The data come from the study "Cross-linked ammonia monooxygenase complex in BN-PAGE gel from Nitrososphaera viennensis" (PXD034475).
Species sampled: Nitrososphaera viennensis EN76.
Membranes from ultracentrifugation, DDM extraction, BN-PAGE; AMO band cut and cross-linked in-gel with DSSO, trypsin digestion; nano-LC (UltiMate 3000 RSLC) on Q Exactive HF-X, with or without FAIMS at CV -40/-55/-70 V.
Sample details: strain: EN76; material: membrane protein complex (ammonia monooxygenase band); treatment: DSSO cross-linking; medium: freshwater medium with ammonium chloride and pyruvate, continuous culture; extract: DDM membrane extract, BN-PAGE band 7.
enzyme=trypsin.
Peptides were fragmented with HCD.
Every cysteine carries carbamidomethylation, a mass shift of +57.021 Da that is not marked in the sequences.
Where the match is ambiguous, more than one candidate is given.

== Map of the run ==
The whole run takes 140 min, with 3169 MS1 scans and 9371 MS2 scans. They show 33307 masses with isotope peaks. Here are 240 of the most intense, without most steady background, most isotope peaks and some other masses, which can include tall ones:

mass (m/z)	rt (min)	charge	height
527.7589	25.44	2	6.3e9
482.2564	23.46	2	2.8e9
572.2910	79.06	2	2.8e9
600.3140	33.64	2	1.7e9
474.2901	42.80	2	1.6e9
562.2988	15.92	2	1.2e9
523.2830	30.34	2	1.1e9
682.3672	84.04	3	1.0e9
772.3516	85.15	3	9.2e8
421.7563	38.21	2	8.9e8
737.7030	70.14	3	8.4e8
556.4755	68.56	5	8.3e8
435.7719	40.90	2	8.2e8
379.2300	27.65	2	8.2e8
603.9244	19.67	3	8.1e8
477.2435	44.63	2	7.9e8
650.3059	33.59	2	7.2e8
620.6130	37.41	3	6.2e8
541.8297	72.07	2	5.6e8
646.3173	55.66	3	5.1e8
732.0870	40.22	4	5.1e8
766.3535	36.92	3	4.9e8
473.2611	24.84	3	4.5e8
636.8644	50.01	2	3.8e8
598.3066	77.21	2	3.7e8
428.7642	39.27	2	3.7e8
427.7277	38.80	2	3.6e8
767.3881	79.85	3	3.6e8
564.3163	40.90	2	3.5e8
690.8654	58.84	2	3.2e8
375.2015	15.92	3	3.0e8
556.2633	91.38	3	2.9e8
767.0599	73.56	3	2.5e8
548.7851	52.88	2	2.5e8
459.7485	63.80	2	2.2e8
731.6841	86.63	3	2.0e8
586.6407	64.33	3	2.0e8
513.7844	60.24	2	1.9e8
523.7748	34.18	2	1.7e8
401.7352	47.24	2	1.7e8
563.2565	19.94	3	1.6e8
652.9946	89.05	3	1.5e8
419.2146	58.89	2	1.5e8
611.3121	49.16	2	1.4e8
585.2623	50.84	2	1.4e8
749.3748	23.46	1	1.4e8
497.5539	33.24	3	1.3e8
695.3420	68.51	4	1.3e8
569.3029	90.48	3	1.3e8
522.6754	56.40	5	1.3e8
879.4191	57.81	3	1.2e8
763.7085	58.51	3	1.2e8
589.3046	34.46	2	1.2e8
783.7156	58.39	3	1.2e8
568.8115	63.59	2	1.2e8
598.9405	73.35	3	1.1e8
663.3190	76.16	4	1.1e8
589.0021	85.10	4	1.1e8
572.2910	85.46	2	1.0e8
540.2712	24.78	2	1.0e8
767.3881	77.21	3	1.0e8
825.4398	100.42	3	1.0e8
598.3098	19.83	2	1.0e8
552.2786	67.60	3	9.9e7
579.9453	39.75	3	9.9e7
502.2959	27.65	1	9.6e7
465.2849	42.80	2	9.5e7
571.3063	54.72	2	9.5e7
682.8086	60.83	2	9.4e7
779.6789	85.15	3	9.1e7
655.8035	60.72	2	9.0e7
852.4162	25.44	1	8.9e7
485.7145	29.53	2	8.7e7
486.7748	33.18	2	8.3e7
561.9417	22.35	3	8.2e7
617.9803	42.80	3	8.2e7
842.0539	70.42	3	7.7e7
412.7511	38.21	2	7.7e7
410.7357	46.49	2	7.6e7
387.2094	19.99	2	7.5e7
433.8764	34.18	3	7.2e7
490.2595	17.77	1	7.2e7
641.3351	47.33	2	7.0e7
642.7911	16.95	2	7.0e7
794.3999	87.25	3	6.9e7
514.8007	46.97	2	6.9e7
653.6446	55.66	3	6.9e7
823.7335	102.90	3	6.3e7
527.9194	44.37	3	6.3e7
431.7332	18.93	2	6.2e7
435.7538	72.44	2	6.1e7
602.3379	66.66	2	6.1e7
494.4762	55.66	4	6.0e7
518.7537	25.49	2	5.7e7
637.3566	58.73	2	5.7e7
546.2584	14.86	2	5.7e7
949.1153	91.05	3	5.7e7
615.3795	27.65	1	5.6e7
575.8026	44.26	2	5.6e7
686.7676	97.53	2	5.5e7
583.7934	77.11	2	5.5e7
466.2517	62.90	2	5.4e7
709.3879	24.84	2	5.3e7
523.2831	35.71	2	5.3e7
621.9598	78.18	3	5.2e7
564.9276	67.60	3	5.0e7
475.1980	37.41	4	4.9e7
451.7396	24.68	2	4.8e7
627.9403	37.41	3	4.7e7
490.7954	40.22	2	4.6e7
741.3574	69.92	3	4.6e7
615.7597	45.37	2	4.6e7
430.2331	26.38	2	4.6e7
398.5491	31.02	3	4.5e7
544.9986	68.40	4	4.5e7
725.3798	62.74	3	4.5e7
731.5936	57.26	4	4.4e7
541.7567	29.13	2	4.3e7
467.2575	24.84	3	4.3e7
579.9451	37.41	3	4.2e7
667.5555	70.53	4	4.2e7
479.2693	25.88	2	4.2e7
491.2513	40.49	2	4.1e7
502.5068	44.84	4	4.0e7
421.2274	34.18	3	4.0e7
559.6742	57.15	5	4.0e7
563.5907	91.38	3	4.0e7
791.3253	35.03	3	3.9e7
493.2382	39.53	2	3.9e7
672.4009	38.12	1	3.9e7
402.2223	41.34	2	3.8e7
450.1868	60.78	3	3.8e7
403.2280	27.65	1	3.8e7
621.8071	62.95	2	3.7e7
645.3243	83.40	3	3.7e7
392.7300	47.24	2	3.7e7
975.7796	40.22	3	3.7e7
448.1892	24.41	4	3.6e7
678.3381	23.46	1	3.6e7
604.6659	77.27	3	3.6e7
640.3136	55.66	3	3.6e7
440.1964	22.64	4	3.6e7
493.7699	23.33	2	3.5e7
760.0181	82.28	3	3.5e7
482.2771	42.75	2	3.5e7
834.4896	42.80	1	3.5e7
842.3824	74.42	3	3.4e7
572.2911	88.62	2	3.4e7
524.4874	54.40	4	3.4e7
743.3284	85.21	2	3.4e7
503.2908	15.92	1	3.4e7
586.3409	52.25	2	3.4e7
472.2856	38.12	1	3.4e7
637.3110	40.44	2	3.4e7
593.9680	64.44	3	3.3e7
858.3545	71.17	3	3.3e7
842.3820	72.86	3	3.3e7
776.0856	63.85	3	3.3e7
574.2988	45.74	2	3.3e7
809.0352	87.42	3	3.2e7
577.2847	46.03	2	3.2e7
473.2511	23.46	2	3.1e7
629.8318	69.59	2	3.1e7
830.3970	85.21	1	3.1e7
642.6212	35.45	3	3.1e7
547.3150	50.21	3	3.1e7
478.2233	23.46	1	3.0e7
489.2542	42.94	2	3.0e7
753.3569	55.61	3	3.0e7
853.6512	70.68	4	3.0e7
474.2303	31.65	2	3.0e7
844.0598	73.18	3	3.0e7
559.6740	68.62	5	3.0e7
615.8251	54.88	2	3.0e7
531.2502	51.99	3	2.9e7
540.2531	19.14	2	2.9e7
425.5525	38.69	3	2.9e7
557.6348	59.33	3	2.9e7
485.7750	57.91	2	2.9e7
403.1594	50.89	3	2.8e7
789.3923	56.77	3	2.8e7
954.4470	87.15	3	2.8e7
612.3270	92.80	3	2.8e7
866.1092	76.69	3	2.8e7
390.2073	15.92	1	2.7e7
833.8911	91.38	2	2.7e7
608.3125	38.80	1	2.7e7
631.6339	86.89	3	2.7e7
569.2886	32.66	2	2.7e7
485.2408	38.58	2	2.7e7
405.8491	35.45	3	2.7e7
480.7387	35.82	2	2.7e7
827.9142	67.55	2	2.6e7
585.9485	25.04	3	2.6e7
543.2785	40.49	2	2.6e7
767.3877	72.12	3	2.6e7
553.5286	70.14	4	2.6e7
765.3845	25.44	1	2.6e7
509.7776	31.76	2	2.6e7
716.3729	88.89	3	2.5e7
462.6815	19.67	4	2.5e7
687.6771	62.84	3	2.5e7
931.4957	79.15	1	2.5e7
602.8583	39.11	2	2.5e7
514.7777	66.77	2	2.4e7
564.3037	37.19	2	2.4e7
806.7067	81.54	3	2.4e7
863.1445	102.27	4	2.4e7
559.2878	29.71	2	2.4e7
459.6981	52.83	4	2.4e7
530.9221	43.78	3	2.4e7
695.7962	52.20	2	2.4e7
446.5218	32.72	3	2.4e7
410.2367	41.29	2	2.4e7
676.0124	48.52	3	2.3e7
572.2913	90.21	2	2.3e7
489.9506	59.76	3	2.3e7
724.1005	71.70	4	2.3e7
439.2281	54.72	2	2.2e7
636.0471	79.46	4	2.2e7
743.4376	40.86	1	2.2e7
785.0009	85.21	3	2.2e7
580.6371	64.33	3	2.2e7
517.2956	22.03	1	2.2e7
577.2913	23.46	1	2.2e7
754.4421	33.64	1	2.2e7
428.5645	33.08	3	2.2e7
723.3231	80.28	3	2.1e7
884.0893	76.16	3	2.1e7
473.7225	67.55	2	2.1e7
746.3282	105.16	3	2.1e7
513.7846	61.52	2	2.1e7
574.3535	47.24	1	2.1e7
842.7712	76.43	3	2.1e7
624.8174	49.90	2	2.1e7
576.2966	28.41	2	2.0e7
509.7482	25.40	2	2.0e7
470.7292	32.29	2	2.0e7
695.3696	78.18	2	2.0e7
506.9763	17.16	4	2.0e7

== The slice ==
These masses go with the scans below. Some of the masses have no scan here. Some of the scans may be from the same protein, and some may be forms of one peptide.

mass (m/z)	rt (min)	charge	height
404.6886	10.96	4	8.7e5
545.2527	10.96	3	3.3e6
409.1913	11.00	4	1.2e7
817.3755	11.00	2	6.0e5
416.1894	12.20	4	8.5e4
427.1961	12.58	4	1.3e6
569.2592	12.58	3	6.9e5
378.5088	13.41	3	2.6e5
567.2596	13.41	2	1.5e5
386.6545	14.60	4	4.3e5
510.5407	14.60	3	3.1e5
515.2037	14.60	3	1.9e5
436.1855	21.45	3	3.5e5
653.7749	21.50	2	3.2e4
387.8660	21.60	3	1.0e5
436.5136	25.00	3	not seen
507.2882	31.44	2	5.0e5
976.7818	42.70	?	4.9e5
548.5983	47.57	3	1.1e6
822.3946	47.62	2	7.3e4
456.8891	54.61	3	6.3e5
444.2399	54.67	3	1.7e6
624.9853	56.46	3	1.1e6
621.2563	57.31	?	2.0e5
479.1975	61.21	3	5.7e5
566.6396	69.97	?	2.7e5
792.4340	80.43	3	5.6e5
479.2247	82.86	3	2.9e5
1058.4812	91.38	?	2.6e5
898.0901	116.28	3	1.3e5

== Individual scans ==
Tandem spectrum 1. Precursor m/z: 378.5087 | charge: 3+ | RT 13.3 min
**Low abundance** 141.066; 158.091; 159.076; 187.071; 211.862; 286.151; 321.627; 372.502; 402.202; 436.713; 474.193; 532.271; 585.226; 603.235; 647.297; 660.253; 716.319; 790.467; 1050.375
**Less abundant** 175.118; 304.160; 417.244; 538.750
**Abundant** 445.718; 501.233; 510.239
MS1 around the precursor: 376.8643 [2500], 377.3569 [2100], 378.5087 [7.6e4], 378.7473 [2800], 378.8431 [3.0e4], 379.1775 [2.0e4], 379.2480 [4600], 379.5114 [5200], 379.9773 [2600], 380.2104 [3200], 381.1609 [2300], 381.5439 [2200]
Plausible peptides:
1. GGESRDDIER 0.99
What each peak is: 175.118 y_1+ +R | 304.160 y_2+ +E | 417.244 y_3+ +I | 532.271 y_4+ +D | 647.297 y_5+ +D | 402.202 y_6++ +R | 445.718 y_7++ +S | 510.239 y_8++ +E | 538.750 y_9++ +G | 158.091 y_1-NH3+ | 286.151 y_2-H2O+ | 436.713 y_7-H2O++ | 501.233 y_8-H2O++ | 585.226 b_6-NH3+ | 372.502 precursor-H2O+++ | 159.076 internal GE-CO | 187.071 internal GE | 474.193 internal SRDD

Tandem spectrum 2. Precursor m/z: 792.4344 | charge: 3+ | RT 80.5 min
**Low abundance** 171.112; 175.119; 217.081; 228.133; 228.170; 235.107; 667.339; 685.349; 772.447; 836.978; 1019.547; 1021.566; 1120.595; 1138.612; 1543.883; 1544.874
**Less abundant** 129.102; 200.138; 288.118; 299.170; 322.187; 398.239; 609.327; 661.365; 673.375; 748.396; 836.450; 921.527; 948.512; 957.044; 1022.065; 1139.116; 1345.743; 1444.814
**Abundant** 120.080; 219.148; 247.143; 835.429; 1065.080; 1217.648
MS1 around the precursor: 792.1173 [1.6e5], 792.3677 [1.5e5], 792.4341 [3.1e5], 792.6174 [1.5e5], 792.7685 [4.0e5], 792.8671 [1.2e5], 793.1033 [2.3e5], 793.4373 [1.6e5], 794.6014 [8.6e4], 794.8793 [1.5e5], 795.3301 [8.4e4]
Plausible peptides:
1. VFSEAGLQVVKPTAISSPLEFR 0.99
What each peak is: 175.119 y_1+ +R | 322.187 y_2+ +F | 661.365 y_5+ +PLE | 748.396 y_6+ +S | 835.429 y_7+ +S | 948.512 y_8+ +I | 1019.547 y_9+ +A | 1120.595 y_10+ +T | 1217.648 y_11+ +P | 609.327 y_11++ | 1345.743 y_12+ +K | 673.375 y_12++ | 1444.814 y_13+ +V | 1543.883 y_14+ +V | 772.447 y_14++ | 921.527 y_17++ +GLQ | 957.044 y_18++ +A | 1021.566 y_19++ +E | 1065.080 y_20++ +S | 1138.612 y_21++ +F | 247.143 b_2+ +VF | 219.148 a_2+ | 171.112 internal GL | 200.138 internal QV-CO | 217.081 internal SE | 228.133 internal QV | 228.170 internal VK | 235.107 internal FS | 288.118 internal SEA | 299.170 internal GLQ | 398.239 internal GLQV | 120.080 imm(F) | 1022.065 y_19++ iso1 | 1139.116 y_21++ iso1 | 1544.874 y_14+ iso1

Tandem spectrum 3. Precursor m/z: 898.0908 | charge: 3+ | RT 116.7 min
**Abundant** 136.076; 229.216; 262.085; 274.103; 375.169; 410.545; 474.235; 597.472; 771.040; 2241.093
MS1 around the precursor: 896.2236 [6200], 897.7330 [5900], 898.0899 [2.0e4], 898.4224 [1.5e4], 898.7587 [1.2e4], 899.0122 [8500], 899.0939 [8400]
Plausible peptides:
1. NM(ox)IVPLGGNVDALSDIDPADTYTGDL 0.60
What each peak is: 262.085 b_2+ +NM(ox) | 375.169 b_3+ +I | 474.235 b_4+ +V | 274.103 internal TGD | 136.076 imm(Y)

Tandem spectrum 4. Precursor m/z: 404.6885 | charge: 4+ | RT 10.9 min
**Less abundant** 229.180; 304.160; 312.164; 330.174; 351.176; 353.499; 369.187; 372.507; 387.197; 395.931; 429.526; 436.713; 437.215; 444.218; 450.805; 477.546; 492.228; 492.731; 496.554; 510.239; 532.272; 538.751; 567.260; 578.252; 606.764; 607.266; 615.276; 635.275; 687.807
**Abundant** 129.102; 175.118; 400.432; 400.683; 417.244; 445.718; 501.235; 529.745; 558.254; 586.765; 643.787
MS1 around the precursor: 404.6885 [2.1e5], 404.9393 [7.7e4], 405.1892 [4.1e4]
Plausible peptides: no peptide assigned

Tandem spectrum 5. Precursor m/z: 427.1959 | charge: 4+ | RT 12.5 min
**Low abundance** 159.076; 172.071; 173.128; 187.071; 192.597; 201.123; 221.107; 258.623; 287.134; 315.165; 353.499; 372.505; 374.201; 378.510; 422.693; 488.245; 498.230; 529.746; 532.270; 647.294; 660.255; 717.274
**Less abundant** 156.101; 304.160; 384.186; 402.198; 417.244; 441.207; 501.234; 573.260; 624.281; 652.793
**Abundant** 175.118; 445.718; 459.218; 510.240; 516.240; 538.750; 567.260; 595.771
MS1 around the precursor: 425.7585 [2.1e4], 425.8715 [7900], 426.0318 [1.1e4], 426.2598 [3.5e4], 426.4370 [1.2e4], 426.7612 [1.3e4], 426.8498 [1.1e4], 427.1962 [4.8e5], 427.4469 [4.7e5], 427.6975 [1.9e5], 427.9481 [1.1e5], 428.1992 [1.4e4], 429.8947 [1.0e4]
Plausible peptides: unknown

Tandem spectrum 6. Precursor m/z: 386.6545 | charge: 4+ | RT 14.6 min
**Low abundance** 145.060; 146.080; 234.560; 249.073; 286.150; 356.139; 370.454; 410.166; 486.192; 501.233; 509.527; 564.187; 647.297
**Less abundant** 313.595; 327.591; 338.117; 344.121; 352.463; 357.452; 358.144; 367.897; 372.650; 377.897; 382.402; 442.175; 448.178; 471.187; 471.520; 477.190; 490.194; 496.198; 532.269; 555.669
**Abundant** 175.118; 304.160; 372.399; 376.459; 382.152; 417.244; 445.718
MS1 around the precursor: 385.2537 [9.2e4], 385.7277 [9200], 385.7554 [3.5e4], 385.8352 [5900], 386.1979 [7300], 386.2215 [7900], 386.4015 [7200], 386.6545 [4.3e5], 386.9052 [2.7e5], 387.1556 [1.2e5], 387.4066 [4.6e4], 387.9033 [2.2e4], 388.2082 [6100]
Against scan 1, this peptide measures about 410.08 Da heavier. Shared peaks include that scan's y_1+, y_2+, y_3+, y_4+, y_5+ and y_7++.
Plausible peptides:
1. GGSGGGGGESRDDIER + a calcium ion in place of two protons (+37.947 Da) (site open) 0.90
What each peak is: 175.118 y_1+ +R | 304.160 y_2+ +E | 417.244 y_3+ +I | 532.269 y_4+ +D | 647.297 y_5+ +D | 445.718 y_7++ +SR | 410.166 y_11+++ | 448.178 y_13+++ +GG | 477.190 y_14+++ +S | 358.144 y_14++++ | 496.198 y_15+++ +G | 372.399 y_15++++ | 564.187 b_13++ | 286.150 y_2-H2O+ | 555.669 b_13-NH3++ | 382.152 precursor-H2O++++ | 382.402 precursor-NH3++++ | 145.060 internal GS | 372.650 y_15++++ iso1

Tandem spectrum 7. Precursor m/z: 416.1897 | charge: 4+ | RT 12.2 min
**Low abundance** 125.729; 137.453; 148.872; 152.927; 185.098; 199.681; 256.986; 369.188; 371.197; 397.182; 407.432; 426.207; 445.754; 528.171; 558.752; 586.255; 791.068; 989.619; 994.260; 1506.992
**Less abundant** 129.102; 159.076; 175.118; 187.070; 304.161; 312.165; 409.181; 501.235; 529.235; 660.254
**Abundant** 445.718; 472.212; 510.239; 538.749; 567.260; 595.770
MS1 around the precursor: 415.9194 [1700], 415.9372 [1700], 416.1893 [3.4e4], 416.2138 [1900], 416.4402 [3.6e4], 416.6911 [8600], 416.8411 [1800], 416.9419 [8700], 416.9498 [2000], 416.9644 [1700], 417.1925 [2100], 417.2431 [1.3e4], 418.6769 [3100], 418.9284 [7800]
Plausible peptides:
1. KGGS(fo)GGGGGESRDDIER 0.35
What each peak is: 175.118 y_1+ +R | 304.161 y_2+ +E | 445.718 y_7++ | 510.239 y_8++ +E | 538.749 y_9++ +G | 567.260 y_10++ +G | 595.770 y_11++ +G | 472.212 b_6+ | 529.235 b_7+ +G | 586.255 b_8+ +G | 501.235 y_8-H2O++ | 558.752 y_10-NH3++ | 397.182 b_5-H2O+ | 159.076 internal GE-CO | 187.070 internal GE

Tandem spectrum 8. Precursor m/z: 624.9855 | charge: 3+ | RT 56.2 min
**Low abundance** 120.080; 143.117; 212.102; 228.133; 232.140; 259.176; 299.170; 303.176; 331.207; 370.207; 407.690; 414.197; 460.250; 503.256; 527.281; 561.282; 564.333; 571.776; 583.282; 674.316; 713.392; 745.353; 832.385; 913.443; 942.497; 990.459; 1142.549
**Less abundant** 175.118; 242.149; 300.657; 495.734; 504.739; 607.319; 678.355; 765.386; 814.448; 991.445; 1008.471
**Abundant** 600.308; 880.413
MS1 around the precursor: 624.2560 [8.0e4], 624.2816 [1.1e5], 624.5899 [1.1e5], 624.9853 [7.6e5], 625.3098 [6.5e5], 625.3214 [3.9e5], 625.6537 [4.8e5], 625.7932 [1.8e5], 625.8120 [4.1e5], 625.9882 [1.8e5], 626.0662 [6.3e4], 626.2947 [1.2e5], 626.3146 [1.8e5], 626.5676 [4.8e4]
Plausible peptides:
1. LDQGIM(ox)ASVQTIPAEQR 0.98
What each peak is: 175.118 y_1+ +R | 303.176 y_2+ +Q | 503.256 y_4+ +AE | 600.308 y_5+ +P | 300.657 y_5++ | 713.392 y_6+ +I | 942.497 y_8+ +QT | 414.197 b_4+ | 527.281 b_5+ +I | 674.316 b_6+ +M(ox) | 745.353 b_7+ +A | 832.385 b_8+ +S | 583.282 y_5-NH3+ | 913.443 b_9-H2O+ | 1142.549 b_11-H2O+ | 228.133 internal VQ | 299.170 internal QGI

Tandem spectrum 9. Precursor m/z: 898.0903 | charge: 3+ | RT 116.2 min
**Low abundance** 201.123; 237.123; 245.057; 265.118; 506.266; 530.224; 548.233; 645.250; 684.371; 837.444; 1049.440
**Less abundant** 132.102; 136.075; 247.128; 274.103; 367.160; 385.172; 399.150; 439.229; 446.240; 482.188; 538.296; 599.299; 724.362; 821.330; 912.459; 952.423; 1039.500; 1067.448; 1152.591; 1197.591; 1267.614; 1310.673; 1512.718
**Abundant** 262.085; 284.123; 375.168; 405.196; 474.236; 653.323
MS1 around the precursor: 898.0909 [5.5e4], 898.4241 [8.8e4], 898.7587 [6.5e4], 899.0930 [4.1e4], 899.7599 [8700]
Plausible peptides:
1. NM(ox)IVPLGGNVDALSDIDPADTYTGDL 0.99
What each peak is: 132.102 y_1+ +L | 247.128 y_2+ +D | 405.196 y_4+ +TG | 952.423 y_9+ | 1067.448 y_10+ +D | 262.085 b_2+ +NM(ox) | 375.168 b_3+ +I | 474.236 b_4+ +V | 684.371 b_6+ +PL | 912.459 b_9+ +GGN | 1197.591 b_12+ +VDA | 1310.673 b_13+ +L | 1512.718 b_15+ +SD | 1049.440 y_10-H2O+ | 245.057 b_2-NH3+ | 724.362 b_7-NH3+ | 446.240 a_4+ | 201.123 internal LS | 237.123 internal TY-CO | 265.118 internal TY | 274.103 internal TGD | 284.123 internal DPA | 385.172 internal PADT | 399.150 internal DPAD | 439.229 internal PLGGN | 538.296 internal PLGGNV | 548.233 internal PADTY | 136.075 imm(Y)

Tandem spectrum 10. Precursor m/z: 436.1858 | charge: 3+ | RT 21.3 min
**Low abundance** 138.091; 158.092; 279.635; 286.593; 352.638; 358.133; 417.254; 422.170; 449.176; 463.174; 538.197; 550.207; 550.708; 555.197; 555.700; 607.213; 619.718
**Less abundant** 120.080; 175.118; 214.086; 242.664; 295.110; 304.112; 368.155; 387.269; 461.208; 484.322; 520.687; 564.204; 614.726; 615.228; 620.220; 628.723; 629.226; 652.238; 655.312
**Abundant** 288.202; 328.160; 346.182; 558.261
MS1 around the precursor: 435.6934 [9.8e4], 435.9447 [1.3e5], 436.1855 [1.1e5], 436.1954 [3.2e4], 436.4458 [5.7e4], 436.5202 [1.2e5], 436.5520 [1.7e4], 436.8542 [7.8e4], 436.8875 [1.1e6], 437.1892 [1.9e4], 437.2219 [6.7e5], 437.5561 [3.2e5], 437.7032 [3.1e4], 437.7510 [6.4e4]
Plausible peptides:
1. FM(ox)QDNPPDNGR 0.99
What each peak is: 175.118 y_1+ +R | 346.182 y_3+ +NG | 461.208 y_4+ +D | 558.261 y_5+ +P | 279.635 y_5++ | 655.312 y_6+ +P | 328.160 y_6++ | 295.110 b_2+ +FM(ox) | 538.197 b_4+ +QD | 652.238 b_5+ +N | 158.092 y_1-NH3+ | 358.133 internal QDN | 120.080 imm(F)

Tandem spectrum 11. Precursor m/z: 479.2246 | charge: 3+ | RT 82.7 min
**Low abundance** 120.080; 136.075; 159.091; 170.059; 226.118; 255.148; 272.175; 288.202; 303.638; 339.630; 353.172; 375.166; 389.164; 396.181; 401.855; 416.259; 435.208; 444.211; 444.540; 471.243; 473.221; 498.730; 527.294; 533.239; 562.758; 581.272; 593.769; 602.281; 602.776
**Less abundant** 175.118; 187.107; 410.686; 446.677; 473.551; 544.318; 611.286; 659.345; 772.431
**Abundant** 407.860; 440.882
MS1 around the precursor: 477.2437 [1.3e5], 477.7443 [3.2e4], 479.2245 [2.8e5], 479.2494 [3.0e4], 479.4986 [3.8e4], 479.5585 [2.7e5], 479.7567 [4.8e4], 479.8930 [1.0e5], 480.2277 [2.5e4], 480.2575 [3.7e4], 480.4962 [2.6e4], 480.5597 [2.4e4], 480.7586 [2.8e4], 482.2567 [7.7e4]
Plausible peptides: no confident match

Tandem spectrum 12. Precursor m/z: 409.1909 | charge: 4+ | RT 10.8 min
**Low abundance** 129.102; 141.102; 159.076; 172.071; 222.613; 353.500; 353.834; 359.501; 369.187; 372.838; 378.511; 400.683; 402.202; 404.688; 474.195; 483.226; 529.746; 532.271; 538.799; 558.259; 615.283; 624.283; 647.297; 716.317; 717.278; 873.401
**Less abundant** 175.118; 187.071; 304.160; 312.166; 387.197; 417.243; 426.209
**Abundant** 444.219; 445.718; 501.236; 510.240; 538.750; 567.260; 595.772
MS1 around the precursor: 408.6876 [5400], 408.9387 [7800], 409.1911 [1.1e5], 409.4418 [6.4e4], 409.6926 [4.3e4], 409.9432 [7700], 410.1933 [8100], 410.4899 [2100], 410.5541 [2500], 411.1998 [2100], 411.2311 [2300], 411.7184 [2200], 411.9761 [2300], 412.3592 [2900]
Compared with scan 1, the neutral mass is about 500.23 Da heavier. The peaks in common include scan 1's y_2+, y_3+, y_4+, y_5+, y_6++, y_7++, y_8++ and y_9++.
Plausible peptides:
1. KGGSGGGGGESRDDIER 0.99
What each peak is: 175.118 y_1+ +R | 304.160 y_2+ +E | 417.243 y_3+ +I | 532.271 y_4+ +D | 647.297 y_5+ +D | 402.202 y_6++ +R | 445.718 y_7++ +S | 510.240 y_8++ +E | 538.750 y_9++ +G | 359.501 y_9+++ | 567.260 y_10++ +G | 378.511 y_10+++ | 595.772 y_11++ +G | 624.283 y_12++ +G | 387.197 b_5+ | 444.219 b_6+ +G | 222.613 b_6++ | 501.236 b_7+ +G | 558.259 b_8+ +G | 615.283 b_9+ +G | 873.401 y_7-NH3+ | 529.746 y_9-H2O++ | 312.166 b_4-H2O+ | 369.187 b_5-H2O+ | 426.209 b_6-H2O+ | 483.226 b_7-H2O+ | 404.688 precursor-H2O++++ | 159.076 internal GE-CO | 172.071 internal GGG | 187.071 internal GE | 474.195 internal SRDD

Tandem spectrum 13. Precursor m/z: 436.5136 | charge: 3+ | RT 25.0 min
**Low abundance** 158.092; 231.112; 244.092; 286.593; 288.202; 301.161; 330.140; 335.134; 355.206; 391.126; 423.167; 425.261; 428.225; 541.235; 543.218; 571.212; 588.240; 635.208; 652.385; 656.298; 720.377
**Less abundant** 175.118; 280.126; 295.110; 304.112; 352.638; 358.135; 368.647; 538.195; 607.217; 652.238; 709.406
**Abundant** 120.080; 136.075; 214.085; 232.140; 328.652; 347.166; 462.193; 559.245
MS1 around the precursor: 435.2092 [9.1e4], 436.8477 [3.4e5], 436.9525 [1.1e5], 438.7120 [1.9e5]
Relative to scan 10, this peptide measures about 0.98 Da heavier. Shared peaks include scan 10's b_2+, b_4+, b_5+ and y_1+. Shifted by that mass, divided by the ion's charge: that scan's y_3+ to 347.166, y_4+ to 462.193, y_5+ to 559.245, y_5++ to 280.126, y_6+ to 656.298.
Plausible peptides:
1. FM(ox)QDNPPDN(deam)GR 0.99
What each peak is: 175.118 y_1+ +R | 232.140 y_2+ +G | 347.166 y_3+ +N(deam) | 462.193 y_4+ +D | 559.245 y_5+ +P | 280.126 y_5++ | 656.298 y_6+ +P | 328.652 y_6++ | 295.110 b_2+ +FM(ox) | 423.167 b_3+ +Q | 538.195 b_4+ +D | 652.238 b_5+ +N | 158.092 y_1-NH3+ | 330.140 y_3-NH3+ | 541.235 y_5-H2O+ | 231.112 b_2-CH4SO+ | 588.240 b_5-CH4SO+ | 635.208 b_5-NH3+ | 244.092 internal QD | 358.135 internal QDN | 391.126 internal M(ox)QD | 120.080 imm(F)

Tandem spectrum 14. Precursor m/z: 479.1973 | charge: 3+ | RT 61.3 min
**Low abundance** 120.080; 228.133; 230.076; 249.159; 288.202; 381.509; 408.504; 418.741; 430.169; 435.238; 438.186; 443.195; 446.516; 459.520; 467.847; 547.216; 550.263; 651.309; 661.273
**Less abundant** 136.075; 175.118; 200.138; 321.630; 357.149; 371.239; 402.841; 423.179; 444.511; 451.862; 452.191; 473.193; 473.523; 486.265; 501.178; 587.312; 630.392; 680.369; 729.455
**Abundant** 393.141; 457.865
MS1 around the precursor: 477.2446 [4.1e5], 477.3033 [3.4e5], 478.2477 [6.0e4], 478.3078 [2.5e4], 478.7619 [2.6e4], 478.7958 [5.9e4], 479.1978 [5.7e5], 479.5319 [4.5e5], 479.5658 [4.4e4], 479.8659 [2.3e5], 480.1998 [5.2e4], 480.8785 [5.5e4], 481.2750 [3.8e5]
Plausible peptides:
1. NDIAFADTDM(ox)LR with a calcium ion in place of two protons (+37.947 Da) (unlocalised) 0.90
What each peak is: 175.118 y_1+ +R | 288.202 y_2+ +L | 435.238 y_3+ +M(ox) | 550.263 y_4+ +D | 651.309 y_5+ +T | 547.216 y_9++ | 402.841 y_10+++ +I | 661.273 y_11++ +D | 230.076 b_2+ +ND | 371.239 y_3-CH4SO+ | 486.265 y_4-CH4SO+ | 587.312 y_5-CH4SO+ | 457.865 precursor-CH4SO+++ | 473.193 precursor-H2O+++ | 473.523 precursor-NH3+++ | 120.080 imm(F)

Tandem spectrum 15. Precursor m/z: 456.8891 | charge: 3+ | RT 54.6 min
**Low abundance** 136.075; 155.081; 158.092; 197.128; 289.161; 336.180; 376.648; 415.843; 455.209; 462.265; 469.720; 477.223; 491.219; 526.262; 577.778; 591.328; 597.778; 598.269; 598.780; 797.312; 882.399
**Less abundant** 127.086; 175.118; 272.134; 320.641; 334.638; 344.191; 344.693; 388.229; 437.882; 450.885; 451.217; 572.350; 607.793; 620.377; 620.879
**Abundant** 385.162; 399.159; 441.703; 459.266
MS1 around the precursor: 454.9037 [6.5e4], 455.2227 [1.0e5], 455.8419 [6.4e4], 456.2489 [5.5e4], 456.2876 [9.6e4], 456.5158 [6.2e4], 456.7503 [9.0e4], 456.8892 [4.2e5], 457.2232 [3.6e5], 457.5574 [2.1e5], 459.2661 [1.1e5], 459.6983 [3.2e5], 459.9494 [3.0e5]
Plausible peptides:
1. GPYIAQEIAVNR plus a calcium ion in place of two protons (+37.947 Da), site not determined 0.90
What each peak is: 175.118 y_1+ +R | 289.161 y_2+ +N | 388.229 y_3+ +V | 459.266 y_4+ +A | 572.350 y_5+ +I | 469.720 y_8++ +AQE(ca) | 526.262 y_9++ +I | 607.793 y_10++ +Y | 437.882 y_11+++ +P | 155.081 b_2+ +GP | 797.312 b_7+ | 158.092 y_1-NH3+ | 272.134 y_2-NH3+ | 127.086 a_2+ | 450.885 precursor-H2O+++ | 451.217 precursor-NH3+++ | 136.075 imm(Y)

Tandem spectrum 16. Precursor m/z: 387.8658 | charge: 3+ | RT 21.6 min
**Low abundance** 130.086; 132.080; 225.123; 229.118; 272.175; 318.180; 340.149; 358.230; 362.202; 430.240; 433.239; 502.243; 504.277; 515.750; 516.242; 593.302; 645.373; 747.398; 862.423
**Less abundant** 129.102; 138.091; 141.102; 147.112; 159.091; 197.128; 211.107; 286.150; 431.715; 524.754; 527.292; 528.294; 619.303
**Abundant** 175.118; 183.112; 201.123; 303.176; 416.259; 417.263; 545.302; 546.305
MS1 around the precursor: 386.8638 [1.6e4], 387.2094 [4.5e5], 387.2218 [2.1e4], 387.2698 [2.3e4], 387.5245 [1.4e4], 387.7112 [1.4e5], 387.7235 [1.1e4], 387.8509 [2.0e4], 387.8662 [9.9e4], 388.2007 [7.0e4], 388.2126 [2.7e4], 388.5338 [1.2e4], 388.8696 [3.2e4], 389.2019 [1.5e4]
Plausible peptides:
1. LWDKDAASQK 0.99
What each peak is: 147.112 y_1+ +K | 138.091 y_2++ +Q | 362.202 y_3+ +S | 433.239 y_4+ +A | 504.277 y_5+ +A | 619.303 y_6+ +D | 747.398 y_7+ +K | 862.423 y_8+ +D | 431.715 y_8++ | 524.754 y_9++ +W | 129.102 y_1-H2O+ | 130.086 y_1-NH3+ | 515.750 y_9-H2O++ | 516.242 y_9-NH3++ | 272.175 a_2+ | 159.091 imm(W)

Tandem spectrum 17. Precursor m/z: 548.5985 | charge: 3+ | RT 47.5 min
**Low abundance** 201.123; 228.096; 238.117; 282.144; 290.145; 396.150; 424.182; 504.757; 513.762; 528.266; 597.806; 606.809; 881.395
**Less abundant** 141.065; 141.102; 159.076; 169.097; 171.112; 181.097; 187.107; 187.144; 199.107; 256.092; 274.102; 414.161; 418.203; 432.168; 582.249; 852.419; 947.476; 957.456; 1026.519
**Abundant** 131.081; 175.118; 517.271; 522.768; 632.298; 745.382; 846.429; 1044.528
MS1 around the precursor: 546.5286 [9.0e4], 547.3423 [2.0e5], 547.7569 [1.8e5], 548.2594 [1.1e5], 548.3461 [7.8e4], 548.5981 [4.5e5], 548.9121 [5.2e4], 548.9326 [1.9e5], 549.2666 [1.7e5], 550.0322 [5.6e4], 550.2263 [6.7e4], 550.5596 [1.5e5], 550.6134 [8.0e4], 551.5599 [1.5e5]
Plausible peptides:
1. GTDGTPAPTTLDVQDR 0.99
What each peak is: 175.118 y_1+ +R | 290.145 y_2+ +D | 418.203 y_3+ +Q | 517.271 y_4+ +V | 632.298 y_5+ +D | 745.382 y_6+ +L | 846.429 y_7+ +T | 947.476 y_8+ +T | 1044.528 y_9+ +P | 522.768 y_9++ | 606.809 y_11++ +PA | 159.076 b_2+ +GT | 274.102 b_3+ +D | 432.168 b_5+ +GT | 1026.519 y_9-H2O+ | 513.762 y_9-H2O++ | 597.806 y_11-H2O++ | 141.065 b_2-H2O+ | 256.092 b_3-H2O+ | 414.161 b_5-H2O+ | 582.249 b_7-H2O+ | 881.395 b_10-H2O+ | 131.081 a_2+ | 141.102 internal PA-CO | 169.097 internal PA | 171.112 internal TP-CO | 181.097 internal TP-H2O | 199.107 internal TP | 528.266 internal PTTLD

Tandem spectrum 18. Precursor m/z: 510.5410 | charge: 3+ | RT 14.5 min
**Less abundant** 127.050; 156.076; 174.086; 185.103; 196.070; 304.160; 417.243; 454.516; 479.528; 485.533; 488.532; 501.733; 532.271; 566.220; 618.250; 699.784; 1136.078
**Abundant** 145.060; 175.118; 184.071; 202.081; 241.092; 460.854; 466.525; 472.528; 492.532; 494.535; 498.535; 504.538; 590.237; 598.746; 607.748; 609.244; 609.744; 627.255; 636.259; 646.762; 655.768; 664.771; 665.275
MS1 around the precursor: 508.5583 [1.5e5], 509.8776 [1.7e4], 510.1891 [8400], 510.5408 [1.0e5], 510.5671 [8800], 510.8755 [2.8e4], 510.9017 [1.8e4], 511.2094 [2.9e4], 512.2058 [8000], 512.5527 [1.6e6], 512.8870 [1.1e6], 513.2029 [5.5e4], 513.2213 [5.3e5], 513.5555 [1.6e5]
Plausible peptides:
1. GGSGGGGGESRDDIER with an aluminium ion in place of three protons (+23.958 Da) (unlocalised) 0.40
What each peak is: 175.118 y_1+ +R | 304.160 y_2+ +E | 417.243 y_3+ +I | 532.271 y_4+ +D | 607.748 y_11++ | 636.259 y_12++ +G | 664.771 y_13++ +G | 472.528 y_14+++ +S | 202.081 b_3+ +GGS | 598.746 y_11-H2O++ | 627.255 y_12-H2O++ | 655.768 y_13-H2O++ | 184.071 b_3-H2O+ | 241.092 b_4-H2O+ | 174.086 a_3+ | 504.538 precursor-H2O+++ | 127.050 internal GS-H2O | 145.060 internal GS | 665.275 y_13++ iso1

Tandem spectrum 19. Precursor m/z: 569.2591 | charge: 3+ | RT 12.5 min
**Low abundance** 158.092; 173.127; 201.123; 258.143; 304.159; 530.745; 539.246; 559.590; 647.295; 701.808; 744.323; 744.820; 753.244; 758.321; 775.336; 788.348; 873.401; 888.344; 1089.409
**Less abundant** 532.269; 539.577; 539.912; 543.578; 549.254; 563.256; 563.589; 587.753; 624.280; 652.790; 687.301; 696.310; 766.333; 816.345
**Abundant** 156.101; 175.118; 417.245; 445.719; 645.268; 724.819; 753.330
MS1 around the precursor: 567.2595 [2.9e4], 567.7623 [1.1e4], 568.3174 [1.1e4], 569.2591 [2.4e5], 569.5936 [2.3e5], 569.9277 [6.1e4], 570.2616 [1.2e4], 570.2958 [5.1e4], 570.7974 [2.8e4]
Compared with scan 12, this peptide measures about 72.02 Da heavier. Shared peaks include that scan's y_1+, y_2+, y_3+, y_4+, y_5+, y_7++ and y_12++. Shifted by that mass: scan 12's b_9+ to 687.301.
Plausible peptides:
1. K(lac)GGSGGGGGESRDDIER 0.75
What each peak is: 175.118 y_1+ +R | 304.159 y_2+ +E | 417.245 y_3+ +I | 532.269 y_4+ +D | 647.295 y_5+ +D | 445.719 y_7++ +SR | 624.280 y_12++ | 652.790 y_13++ +G | 696.310 y_14++ +S | 724.819 y_15++ +G | 753.330 y_16++ +G | 258.143 b_2+ +K(lac)G | 687.301 b_9+ | 816.345 b_10+ +E | 587.753 b_13++ +SRD | 645.268 b_14++ +D | 701.808 b_15++ +I | 766.333 b_16++ +E | 158.092 y_1-NH3+ | 873.401 y_7-NH3+ | 744.323 y_16-H2O++ | 744.820 y_16-NH3++ | 173.127 a_1+ | 788.348 a_10+ | 563.256 precursor-H2O+++ | 563.589 precursor-NH3+++

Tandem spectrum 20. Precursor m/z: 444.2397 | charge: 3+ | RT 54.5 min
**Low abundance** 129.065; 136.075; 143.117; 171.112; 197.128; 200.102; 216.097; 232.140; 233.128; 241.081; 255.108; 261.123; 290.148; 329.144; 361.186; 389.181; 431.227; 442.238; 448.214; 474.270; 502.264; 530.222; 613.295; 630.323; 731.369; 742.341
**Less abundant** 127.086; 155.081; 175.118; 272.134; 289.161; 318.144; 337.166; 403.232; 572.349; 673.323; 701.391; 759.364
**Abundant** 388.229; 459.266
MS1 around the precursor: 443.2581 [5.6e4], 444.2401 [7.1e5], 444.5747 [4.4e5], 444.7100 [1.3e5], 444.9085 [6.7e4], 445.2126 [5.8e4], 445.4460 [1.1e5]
Compared with scan 15, this peptide measures about 37.95 Da lighter. The peaks in common include scan 15's b_2+, y_1+, y_2+, y_3+, y_4+ and y_5+. Moved by the same mass: scan 15's b_7+ to 759.364.
Plausible peptides:
1. GPYIAQEIAVNR 0.99
What each peak is: 175.118 y_1+ +R | 289.161 y_2+ +N | 388.229 y_3+ +V | 459.266 y_4+ +A | 572.349 y_5+ +I | 701.391 y_6+ +E | 155.081 b_2+ +GP | 318.144 b_3+ +Y | 431.227 b_4+ +I | 502.264 b_5+ +A | 630.323 b_6+ +Q | 759.364 b_7+ +E | 272.134 y_2-NH3+ | 442.238 y_4-NH3+ | 613.295 b_6-NH3+ | 742.341 b_7-NH3+ | 127.086 a_2+ | 290.148 a_3+ | 403.232 a_4+ | 474.270 a_5+ | 731.369 a_7+ | 143.117 internal AV-CO | 171.112 internal AV | 200.102 internal AQ | 233.128 internal PY-CO | 261.123 internal PY | 329.144 internal AQE | 136.075 imm(Y)

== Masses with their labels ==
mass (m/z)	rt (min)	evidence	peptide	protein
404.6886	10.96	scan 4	unknown	-
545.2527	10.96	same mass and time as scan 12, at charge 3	KGGSGGGGGESRDDIER	amoX
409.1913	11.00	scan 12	KGGSGGGGGESRDDIER	amoX
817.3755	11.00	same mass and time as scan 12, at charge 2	KGGSGGGGGESRDDIER	amoX
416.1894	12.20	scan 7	KGGS(fo)GGGGGESRDDIER (only a guess)	amoX, if the peptide is right
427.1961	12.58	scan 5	unknown	-
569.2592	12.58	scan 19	K(lac)GGSGGGGGESRDDIER (uncertain)	amoX, if the peptide is right
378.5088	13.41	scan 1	GGESRDDIER	amoX
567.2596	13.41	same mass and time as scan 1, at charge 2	GGESRDDIER	amoX
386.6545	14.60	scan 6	GGSGGGGGESRDDIER + a calcium ion in place of two protons (+37.947 Da) (site open)	amoX
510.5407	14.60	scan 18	GGSGGGGGESRDDIER plus an aluminium ion in place of three protons (+23.958 Da), site not determined (only a guess)	amoX, if the peptide is right
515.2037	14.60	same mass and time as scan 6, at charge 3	GGSGGGGGESRDDIER, carrying a calcium ion in place of two protons (+37.947 Da) at an undetermined site	amoX
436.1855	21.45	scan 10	FM(ox)QDNPPDNGR	Uncharacterized protein (A0A060HGU1)
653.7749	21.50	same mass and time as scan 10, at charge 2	FM(ox)QDNPPDNGR	Uncharacterized protein (A0A060HGU1)
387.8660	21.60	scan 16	LWDKDAASQK	Uncharacterized protein (A0A060HGU1)
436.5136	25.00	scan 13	FM(ox)QDNPPDN(deam)GR	Uncharacterized protein (A0A060HGU1)
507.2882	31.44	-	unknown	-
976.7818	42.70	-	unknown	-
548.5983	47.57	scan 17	GTDGTPAPTTLDVQDR	Uncharacterized protein (A0A060HGU1)
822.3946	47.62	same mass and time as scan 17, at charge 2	GTDGTPAPTTLDVQDR	Uncharacterized protein (A0A060HGU1)
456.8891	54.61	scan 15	GPYIAQEIAVNR with a calcium ion in place of two protons (+37.947 Da) (unlocalised)	Uncharacterized protein (A0A060HGU1)
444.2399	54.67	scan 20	GPYIAQEIAVNR	Uncharacterized protein (A0A060HGU1)
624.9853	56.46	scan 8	LDQGIM(ox)ASVQTIPAEQR	mntA
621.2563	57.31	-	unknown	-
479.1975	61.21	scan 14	NDIAFADTDM(ox)LR with a calcium ion in place of two protons (+37.947 Da) (unlocalised)	Uncharacterized protein (A0A060HGU1)
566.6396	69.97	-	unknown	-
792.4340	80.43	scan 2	VFSEAGLQVVKPTAISSPLEFR	Uncharacterized protein (A0A060HGU1)
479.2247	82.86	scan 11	unknown	-
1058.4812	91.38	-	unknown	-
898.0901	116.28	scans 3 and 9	NM(ox)IVPLGGNVDALSDIDPADTYTGDL	mntA

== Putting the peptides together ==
- Scans 1, 6 and 12: 3 peptides of Putative ammonia monooxygenase-associated protein (amoX, A0A060HKG4). These scans cover residues 13-29 of its 102 residues. Scans 7, 18 and 19 may belong here too.
- Scans 2, 10, 13, 14, 15, 16, 17 and 20: 6 peptides of Uncharacterized protein (NVIE_005910, A0A060HGU1). These scans cover residues 332-343, 384-393, 402-413, 869-884, 891-912 and 934-944 of its 976 residues.
- Scans 8 and 9: 2 peptides of ABC uptake transporter, substrate-binding protein (mntA, A0A060HRB6). These scans cover residues 195-211 and 315-340 of its 340 residues. Scan 3 may belong here too.